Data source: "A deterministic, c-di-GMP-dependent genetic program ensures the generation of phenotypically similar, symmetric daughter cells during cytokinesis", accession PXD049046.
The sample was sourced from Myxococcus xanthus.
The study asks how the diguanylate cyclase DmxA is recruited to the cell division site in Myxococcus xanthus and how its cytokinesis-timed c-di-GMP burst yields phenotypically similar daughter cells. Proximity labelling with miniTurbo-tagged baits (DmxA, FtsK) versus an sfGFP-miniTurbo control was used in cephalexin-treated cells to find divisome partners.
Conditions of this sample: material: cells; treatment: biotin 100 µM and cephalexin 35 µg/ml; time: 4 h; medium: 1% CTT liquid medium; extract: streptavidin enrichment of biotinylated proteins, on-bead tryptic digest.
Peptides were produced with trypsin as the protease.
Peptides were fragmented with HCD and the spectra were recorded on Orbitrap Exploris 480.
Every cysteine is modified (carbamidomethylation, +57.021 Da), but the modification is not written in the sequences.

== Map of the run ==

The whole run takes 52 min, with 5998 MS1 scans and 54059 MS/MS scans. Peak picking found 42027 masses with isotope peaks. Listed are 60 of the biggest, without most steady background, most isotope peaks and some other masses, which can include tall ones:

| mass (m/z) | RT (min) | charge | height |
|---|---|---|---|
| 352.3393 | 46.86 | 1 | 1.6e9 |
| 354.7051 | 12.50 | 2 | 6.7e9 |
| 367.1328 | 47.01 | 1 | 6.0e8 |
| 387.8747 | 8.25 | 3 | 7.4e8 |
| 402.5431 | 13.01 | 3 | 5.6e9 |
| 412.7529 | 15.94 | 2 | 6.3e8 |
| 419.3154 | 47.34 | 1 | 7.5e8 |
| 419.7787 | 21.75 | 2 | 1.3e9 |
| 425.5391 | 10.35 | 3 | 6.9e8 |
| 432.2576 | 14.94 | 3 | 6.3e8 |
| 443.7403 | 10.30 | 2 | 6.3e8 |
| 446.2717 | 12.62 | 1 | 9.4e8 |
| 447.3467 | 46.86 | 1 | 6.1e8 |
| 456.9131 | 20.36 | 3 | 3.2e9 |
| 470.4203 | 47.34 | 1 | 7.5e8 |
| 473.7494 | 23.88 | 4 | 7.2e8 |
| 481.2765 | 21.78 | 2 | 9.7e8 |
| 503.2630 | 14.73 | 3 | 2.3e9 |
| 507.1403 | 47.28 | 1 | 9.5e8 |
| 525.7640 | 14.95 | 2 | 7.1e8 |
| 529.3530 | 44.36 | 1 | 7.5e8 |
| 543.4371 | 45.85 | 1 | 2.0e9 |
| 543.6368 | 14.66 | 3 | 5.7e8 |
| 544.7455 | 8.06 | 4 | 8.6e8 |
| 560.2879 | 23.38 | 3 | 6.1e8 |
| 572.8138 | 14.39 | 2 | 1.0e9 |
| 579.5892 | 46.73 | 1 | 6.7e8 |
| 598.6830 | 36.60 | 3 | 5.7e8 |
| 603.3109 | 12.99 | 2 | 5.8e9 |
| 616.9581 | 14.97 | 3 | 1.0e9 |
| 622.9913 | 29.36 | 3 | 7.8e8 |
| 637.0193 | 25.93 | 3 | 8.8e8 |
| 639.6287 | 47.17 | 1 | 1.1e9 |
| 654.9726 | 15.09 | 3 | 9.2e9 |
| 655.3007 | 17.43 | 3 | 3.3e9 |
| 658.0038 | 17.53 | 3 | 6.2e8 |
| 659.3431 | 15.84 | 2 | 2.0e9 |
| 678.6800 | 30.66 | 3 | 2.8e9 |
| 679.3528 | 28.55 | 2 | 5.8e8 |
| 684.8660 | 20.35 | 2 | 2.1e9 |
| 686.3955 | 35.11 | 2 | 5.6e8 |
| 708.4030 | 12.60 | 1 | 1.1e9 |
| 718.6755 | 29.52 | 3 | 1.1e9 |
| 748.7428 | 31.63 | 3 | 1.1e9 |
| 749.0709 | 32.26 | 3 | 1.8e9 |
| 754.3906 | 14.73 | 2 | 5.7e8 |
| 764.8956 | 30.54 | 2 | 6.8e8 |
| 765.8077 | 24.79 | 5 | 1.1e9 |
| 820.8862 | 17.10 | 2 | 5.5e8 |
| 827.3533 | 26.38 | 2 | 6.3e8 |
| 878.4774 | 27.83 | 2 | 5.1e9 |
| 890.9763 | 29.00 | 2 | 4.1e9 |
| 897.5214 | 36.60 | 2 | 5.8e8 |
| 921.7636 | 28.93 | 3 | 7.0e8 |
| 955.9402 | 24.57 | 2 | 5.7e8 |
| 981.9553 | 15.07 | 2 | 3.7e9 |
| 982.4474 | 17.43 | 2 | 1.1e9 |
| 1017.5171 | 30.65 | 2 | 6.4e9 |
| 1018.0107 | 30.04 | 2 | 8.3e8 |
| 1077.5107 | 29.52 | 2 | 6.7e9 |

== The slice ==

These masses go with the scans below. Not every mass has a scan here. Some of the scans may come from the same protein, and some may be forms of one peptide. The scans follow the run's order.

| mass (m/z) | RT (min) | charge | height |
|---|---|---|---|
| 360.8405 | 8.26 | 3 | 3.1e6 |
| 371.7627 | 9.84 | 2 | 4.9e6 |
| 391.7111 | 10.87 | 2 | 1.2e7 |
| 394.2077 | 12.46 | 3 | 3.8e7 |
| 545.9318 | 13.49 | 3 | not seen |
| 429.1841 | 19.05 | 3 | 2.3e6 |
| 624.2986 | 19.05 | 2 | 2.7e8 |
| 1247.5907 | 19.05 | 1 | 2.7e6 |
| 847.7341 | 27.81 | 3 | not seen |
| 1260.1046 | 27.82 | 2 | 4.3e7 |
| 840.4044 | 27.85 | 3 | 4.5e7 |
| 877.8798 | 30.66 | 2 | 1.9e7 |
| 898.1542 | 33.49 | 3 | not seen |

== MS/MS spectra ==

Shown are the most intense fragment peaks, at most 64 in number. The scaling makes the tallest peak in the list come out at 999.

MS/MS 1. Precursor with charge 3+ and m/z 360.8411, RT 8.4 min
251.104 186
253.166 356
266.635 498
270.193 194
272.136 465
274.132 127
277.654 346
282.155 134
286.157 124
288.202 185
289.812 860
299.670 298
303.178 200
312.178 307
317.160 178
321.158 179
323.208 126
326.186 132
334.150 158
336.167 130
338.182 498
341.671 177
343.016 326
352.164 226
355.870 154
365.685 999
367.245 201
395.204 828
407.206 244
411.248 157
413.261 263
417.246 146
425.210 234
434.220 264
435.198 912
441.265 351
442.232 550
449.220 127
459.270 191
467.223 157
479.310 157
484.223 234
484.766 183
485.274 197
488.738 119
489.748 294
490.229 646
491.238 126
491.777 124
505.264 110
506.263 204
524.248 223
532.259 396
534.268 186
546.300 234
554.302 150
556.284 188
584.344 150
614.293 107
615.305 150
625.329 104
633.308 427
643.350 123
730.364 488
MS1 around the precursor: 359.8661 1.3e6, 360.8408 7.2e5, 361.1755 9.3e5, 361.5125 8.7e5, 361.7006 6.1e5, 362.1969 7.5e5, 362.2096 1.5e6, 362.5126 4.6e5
Explained peaks:
mz,ion
484.223,y9++
338.182,b3+
532.259,b5+
266.635,b5++
633.308,b6+
317.160,b6++
395.204,b7++
615.305,b6-H2O+
Peptide call: IHSHGTRASD, 0.55

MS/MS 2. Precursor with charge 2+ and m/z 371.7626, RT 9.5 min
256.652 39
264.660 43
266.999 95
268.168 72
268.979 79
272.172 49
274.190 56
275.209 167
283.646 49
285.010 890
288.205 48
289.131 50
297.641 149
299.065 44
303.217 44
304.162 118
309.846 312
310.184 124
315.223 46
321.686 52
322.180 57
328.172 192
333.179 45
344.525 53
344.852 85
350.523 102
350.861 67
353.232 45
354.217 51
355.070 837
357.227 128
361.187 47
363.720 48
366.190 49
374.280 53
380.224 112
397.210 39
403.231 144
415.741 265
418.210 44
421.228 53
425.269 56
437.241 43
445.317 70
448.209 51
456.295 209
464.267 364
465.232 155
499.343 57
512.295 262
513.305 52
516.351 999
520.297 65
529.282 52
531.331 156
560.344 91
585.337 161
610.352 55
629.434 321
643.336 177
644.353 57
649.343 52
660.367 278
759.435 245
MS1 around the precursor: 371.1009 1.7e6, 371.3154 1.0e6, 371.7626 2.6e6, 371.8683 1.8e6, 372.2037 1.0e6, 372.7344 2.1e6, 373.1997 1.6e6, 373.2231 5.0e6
Explained peaks:
mz,ion
275.209,y2+
374.280,y3+
445.317,y4+
516.351,y5+
629.434,y6+
315.223,y6++
Peptide call: IIAAVKK, 0.98
Probably co-isolated: RGNHEVM[+15.9949]VR, charge 3, m/z 371.86; its peaks: y2+ 274.190, b3+ 328.172, y3+ 421.228, b4+ 465.232, y4+ 520.297, y5+ 649.343

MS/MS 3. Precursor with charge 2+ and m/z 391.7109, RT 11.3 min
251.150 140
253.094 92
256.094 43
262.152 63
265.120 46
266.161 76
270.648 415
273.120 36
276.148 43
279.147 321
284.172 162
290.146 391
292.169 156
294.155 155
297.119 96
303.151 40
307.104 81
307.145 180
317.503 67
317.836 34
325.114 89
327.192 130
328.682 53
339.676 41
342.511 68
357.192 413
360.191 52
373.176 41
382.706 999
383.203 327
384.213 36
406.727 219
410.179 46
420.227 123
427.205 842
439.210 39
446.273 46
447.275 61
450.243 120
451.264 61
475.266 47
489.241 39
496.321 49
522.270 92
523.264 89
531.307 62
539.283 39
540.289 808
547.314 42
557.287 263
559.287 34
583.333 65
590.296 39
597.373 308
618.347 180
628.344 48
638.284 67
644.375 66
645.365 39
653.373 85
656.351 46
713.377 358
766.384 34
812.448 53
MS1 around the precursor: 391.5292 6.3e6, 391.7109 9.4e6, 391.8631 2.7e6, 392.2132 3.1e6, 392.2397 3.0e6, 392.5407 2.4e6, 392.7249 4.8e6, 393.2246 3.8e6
Explained peaks: -
Peptide call: no reliable match
Seems to contain ions of: EGSSVGVHICK, charge 3, m/z 391.53; its peaks: y2+ 307.145, y3+ 420.227, y4+ 557.287, y5+ 656.351, y6+ 713.377, y7+ 812.448

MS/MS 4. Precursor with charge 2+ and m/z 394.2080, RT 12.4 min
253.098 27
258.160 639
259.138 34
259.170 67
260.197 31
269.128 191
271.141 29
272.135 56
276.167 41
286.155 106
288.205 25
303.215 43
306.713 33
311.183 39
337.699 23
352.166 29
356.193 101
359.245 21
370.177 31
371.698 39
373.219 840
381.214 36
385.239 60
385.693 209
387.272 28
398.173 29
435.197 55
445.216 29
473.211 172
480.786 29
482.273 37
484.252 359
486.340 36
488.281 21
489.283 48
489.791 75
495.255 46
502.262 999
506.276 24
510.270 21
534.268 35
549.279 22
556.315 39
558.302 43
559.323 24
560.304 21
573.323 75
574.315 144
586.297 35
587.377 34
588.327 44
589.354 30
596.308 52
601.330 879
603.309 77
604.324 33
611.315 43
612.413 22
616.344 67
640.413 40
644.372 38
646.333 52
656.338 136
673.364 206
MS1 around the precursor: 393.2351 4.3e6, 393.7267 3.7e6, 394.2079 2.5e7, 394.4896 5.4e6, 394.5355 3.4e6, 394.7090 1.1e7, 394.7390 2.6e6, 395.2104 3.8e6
Explained peaks:
mz,ion
488.281,y4+
559.323,y5+
673.364,y6+
484.252,b5+
286.155,y2-H2O+
656.338,y6-NH3+
272.135,a3+
385.693,p-NH3++
Peptide call: NNAALER, 0.35
Probably co-isolated: RDYVPMDKR, charge 3, m/z 393.87; its peaks: y2+ 303.215, b3+ 435.197, b4+ 534.268, y4+ 549.279, y5+ 646.333

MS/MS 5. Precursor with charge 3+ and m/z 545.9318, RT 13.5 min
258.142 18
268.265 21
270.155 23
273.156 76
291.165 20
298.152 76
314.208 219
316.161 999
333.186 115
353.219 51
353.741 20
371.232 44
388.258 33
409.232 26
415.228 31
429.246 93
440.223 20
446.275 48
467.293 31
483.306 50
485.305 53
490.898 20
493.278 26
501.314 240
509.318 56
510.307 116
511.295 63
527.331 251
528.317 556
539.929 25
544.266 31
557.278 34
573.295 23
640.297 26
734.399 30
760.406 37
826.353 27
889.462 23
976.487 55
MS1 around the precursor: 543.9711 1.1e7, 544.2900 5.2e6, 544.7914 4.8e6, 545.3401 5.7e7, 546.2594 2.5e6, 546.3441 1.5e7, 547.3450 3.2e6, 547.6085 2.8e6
Explained peaks: -
Peptide call: unknown

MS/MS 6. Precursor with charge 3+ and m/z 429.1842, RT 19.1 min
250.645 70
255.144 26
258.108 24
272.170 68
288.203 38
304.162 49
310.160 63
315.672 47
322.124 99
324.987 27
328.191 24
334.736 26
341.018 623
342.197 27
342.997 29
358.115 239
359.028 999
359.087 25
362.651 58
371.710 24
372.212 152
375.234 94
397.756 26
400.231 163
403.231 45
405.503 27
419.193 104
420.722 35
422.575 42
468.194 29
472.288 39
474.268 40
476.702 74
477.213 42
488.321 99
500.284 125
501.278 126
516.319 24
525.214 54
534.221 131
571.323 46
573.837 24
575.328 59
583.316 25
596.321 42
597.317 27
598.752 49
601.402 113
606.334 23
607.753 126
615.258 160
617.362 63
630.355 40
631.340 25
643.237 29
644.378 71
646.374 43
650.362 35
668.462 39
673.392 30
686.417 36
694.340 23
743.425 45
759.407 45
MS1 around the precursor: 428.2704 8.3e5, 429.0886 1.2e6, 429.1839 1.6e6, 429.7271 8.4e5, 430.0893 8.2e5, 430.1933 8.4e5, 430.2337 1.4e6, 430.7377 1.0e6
Explained peaks:
mz,ion
304.162,y2+
403.231,y3+
500.284,y4+
250.645,y4++
571.323,y5+
362.651,y6++
419.193,y7++
476.702,y8++
534.221,y9++
607.753,y10++
405.503,y10+++
468.194,y8-NH3++
525.214,y9-H2O++
598.752,y10-H2O++
Peptide call: AFDDLDAPVER plus a calcium ion in place of two protons (+37.947 Da), site not determined, 0.90

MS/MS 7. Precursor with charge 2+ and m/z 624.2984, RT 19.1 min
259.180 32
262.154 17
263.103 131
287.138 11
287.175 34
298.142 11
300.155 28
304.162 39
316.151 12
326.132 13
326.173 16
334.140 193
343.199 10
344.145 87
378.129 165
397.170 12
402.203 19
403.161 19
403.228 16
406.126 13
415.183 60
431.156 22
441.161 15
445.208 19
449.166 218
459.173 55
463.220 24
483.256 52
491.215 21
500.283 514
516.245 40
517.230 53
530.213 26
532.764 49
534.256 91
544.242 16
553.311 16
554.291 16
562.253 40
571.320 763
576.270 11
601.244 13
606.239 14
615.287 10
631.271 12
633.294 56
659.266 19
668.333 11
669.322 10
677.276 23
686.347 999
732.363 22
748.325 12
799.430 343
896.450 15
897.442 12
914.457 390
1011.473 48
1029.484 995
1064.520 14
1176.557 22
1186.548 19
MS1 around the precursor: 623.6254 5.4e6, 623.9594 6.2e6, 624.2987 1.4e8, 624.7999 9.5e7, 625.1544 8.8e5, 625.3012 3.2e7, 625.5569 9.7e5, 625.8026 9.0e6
Compared with scan 6, this peptide measures about 37.95 Da lighter. Recurring here: scan 6's y2+, y3+, y4+ and y5+.
Explained peaks:
mz,ion
304.162,y2+
403.228,y3+
500.283,y4+
571.320,y5+
686.347,y6+
799.430,y7+
914.457,y8+
1029.484,y9+
1176.557,y10+
334.140,b3+
449.166,b4+
562.253,b5+
677.276,b6+
287.138,y2-NH3+
483.256,y4-NH3+
553.311,y5-H2O+
554.291,y5-NH3+
668.333,y6-H2O+
669.322,y6-NH3+
896.450,y8-H2O+
1011.473,y9-H2O+
431.156,b4-H2O+
544.242,b5-H2O+
659.266,b6-H2O+
534.256,a5+
615.287,p-H2O++
263.103,internal FD
300.155,internal LDA
326.173,internal PVE
344.145,internal DDL
378.129,internal FDD
415.183,internal DLDA
459.173,internal DDLD
491.215,internal FDDL
Peptide call: AFDDLDAPVER, 0.99

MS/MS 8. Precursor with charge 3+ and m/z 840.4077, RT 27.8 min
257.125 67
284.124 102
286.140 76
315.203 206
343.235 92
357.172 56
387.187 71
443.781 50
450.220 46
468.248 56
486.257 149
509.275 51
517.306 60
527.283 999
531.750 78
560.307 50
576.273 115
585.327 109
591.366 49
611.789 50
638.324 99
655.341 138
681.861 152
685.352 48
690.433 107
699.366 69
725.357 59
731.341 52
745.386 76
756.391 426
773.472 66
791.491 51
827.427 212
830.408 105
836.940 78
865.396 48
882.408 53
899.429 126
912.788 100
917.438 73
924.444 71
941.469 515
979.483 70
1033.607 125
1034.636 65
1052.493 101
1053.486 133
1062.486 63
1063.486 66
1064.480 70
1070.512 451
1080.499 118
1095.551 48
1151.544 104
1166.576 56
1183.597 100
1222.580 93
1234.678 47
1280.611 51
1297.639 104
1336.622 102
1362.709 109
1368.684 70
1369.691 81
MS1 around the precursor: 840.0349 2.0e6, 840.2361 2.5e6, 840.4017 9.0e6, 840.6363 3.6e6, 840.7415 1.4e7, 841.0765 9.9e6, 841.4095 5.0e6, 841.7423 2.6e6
Explained peaks:
mz,ion
315.203,y3+
527.283,y5+
655.341,y6+
756.391,y7+
827.427,y8+
941.469,y9+
1070.512,y10+
1183.597,y11+
1297.639,y12+
1368.684,y13+
486.257,b5+
585.327,b6+
699.366,b7+
830.408,b8+
917.438,b9+
1080.499,b10+
1151.544,b11+
1222.580,b12+
1336.622,b13+
509.275,y5-H2O+
924.444,y9-NH3+
1052.493,y10-H2O+
1053.486,y10-NH3+
1166.576,y11-NH3+
1280.611,y12-NH3+
468.248,b5-H2O+
899.429,b9-H2O+
1062.486,b10-H2O+
1063.486,b10-NH3+
257.125,internal AAN
284.124,internal PDA
286.140,internal GLD
387.187,internal TGLD
1064.480,b10-NH3+ iso1
1369.691,y13+ iso1
Peptide call: VTGLDVNMSYAANLENATQPDAPK, 0.99

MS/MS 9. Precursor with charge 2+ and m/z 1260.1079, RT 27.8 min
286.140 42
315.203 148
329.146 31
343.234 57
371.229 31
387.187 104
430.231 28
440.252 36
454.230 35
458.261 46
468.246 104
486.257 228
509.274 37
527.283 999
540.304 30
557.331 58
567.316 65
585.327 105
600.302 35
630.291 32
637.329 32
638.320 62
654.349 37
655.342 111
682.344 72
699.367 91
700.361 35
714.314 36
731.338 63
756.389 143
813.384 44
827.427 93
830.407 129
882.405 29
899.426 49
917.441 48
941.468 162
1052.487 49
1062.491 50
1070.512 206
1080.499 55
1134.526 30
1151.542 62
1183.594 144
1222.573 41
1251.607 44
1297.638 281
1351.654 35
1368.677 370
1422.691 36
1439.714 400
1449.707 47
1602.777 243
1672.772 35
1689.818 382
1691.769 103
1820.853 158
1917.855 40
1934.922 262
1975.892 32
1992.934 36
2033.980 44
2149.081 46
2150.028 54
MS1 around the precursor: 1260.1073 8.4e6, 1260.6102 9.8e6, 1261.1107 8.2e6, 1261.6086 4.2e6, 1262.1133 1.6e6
The same neutral mass as scan 8, in a different charge state and at about the same time. Shared peaks include scan 8's y6+, y7+, y8+, y9+, y10+, y11+, y12+ and y13+.
Explained peaks:
mz,ion
315.203,y3+
430.231,y4+
527.283,y5+
655.342,y6+
756.389,y7+
827.427,y8+
941.468,y9+
1070.512,y10+
1183.594,y11+
1297.638,y12+
1368.677,y13+
1439.714,y14+
1602.777,y15+
1689.818,y16+
1820.853,y17+
371.229,b4+
486.257,b5+
585.327,b6+
699.367,b7+
830.407,b8+
917.441,b9+
1080.499,b10+
1151.542,b11+
1222.573,b12+
1449.707,b14+
1992.934,b19+
509.274,y5-H2O+
637.329,y6-H2O+
638.320,y6-NH3+
1351.654,y13-NH3+
1422.691,y14-NH3+
1672.772,y16-NH3+
1917.855,y18-NH3+
468.246,b5-H2O+
567.316,b6-H2O+
682.344,b7-NH3+
813.384,b8-NH3+
899.426,b9-H2O+
1062.491,b10-H2O+
1975.892,b19-NH3+
343.234,a4+
458.261,a5+
557.331,a6+
1251.607,p-NH3++
286.140,internal GLD
329.146,internal DVN
387.187,internal TGLD
Peptide call: VTGLDVNMSYAANLENATQPDAPK, 0.99

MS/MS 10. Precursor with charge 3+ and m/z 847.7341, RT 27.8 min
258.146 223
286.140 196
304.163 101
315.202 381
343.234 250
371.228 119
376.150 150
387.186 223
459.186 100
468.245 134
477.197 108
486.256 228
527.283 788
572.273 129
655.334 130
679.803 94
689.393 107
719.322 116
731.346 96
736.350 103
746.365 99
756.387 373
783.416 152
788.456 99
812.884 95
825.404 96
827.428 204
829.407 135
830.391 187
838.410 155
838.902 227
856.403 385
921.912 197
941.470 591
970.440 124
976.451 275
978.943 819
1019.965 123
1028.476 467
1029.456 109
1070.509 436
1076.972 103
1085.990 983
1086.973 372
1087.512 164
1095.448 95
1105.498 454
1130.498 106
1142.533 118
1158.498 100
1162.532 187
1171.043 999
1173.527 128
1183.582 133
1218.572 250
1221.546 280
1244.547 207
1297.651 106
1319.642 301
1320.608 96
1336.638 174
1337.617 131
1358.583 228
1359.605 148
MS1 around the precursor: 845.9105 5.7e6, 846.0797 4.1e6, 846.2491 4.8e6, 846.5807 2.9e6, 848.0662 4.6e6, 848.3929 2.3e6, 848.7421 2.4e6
Explained peaks: -
Peptide call: not identified

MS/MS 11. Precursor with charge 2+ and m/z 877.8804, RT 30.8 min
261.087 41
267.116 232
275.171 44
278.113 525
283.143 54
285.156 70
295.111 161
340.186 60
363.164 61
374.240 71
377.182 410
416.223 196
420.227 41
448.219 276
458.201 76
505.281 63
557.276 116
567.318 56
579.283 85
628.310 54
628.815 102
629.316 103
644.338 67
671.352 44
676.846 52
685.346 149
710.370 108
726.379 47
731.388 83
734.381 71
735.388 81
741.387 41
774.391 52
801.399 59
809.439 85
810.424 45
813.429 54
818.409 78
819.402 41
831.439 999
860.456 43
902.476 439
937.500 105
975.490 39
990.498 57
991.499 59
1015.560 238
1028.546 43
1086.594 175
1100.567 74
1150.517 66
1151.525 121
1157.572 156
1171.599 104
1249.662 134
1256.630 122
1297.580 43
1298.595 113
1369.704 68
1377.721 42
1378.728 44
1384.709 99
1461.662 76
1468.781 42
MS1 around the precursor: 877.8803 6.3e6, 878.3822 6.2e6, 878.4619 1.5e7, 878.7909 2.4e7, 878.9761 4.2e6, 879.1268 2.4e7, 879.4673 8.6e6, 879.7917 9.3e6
Explained peaks:
mz,ion
731.388,y7+
990.498,y9+
1150.517,y10+
1297.580,y11+
295.111,b2+
267.116,a2+
991.499,y9+ iso1
Peptide call: MYYFCMQAAEELAK, 0.90
Probably co-isolated: YNVAPVSSPIEVQYAIAPGTAMVQK, charge 3, m/z 878.46; its peaks: y2+ 275.171, b2+ 278.113, y3+ 374.240, b3+ 377.182, b4+ 448.219, y4+ 505.281, b6+ 644.338, y7+ 734.381, y8+ 831.439, y9+ 902.476, y10+ 1015.560, y11+ 1086.594, b11+ 1157.572, y12+ 1249.662, y13+ 1377.721, b13+ 1384.709

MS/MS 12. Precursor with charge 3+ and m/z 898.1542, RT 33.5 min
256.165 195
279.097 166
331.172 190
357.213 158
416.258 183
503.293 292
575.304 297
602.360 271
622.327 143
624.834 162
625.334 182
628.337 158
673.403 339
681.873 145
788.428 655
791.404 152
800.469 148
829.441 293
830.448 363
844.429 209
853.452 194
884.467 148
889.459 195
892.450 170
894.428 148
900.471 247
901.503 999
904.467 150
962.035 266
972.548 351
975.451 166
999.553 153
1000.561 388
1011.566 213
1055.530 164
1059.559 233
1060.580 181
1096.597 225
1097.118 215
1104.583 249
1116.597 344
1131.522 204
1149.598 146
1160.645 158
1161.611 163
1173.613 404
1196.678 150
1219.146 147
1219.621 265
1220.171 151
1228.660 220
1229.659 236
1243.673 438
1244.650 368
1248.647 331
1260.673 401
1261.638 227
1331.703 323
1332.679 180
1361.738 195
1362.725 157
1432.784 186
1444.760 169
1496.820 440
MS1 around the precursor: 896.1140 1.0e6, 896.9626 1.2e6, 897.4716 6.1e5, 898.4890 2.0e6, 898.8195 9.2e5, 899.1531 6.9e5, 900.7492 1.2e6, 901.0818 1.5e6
Explained peaks:
mz,ion
416.258,y4+
503.293,y5+
602.360,y6+
673.403,y7+
788.428,y8+
901.503,y9+
972.548,y10+
1059.559,y11+
1116.597,y12+
1173.613,y13+
1260.673,y14+
1331.703,y15+
1444.760,y16+
1104.583,y24++
1219.146,y26++
256.165,b3+
357.213,b4+
884.467,b9+
1149.598,b12+
575.304,b12++
1248.647,b13+
624.834,b13++
1361.738,b14+
1432.784,b15+
622.327,y14-NH3++
625.334,b13++ iso1
Peptide call: AALTQSLQAGHAVLASGGSALDAVSAAVR, 0.99

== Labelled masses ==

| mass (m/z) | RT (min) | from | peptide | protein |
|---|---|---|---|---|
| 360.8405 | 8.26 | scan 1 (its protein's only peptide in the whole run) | IHSHGTRASD (uncertain) | histidine kinase (Q1D542), if the peptide is right (rests on one peptide) |
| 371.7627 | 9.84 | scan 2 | IIAAVKK | pdhB |
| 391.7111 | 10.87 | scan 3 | unknown | - |
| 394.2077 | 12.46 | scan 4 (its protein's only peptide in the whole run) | NNAALER (only a guess) | DUF1109 domain-containing protein (A0A7Y4IQQ9), if the peptide is right (rests on one peptide) |
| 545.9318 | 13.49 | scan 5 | unknown | - |
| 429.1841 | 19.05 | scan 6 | AFDDLDAPVER, carrying a calcium ion in place of two protons (+37.947 Da) at an undetermined site | pdhB |
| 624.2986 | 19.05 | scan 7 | AFDDLDAPVER | pdhB |
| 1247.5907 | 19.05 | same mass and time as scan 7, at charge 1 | AFDDLDAPVER | pdhB |
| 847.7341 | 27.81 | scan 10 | unknown | - |
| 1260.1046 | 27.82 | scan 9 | VTGLDVNMSYAANLENATQPDAPK | pdhB |
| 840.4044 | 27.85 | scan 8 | VTGLDVNMSYAANLENATQPDAPK | pdhB |
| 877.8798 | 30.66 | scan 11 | MYYFCMQAAEELAK | pdhB |
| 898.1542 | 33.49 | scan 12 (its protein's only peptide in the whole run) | AALTQSLQAGHAVLASGGSALDAVSAAVR | Isoaspartyl peptidase (Q1DD53) (rests on one peptide) |

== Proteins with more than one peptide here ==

- Scans 2, 6, 7, 8, 9 and 11: 4 peptides of Pyruvate dehydrogenase beta subunit (pdhB, Q6ZZC5). These scans cover residues 212-225 and 280-321 of its 328 residues.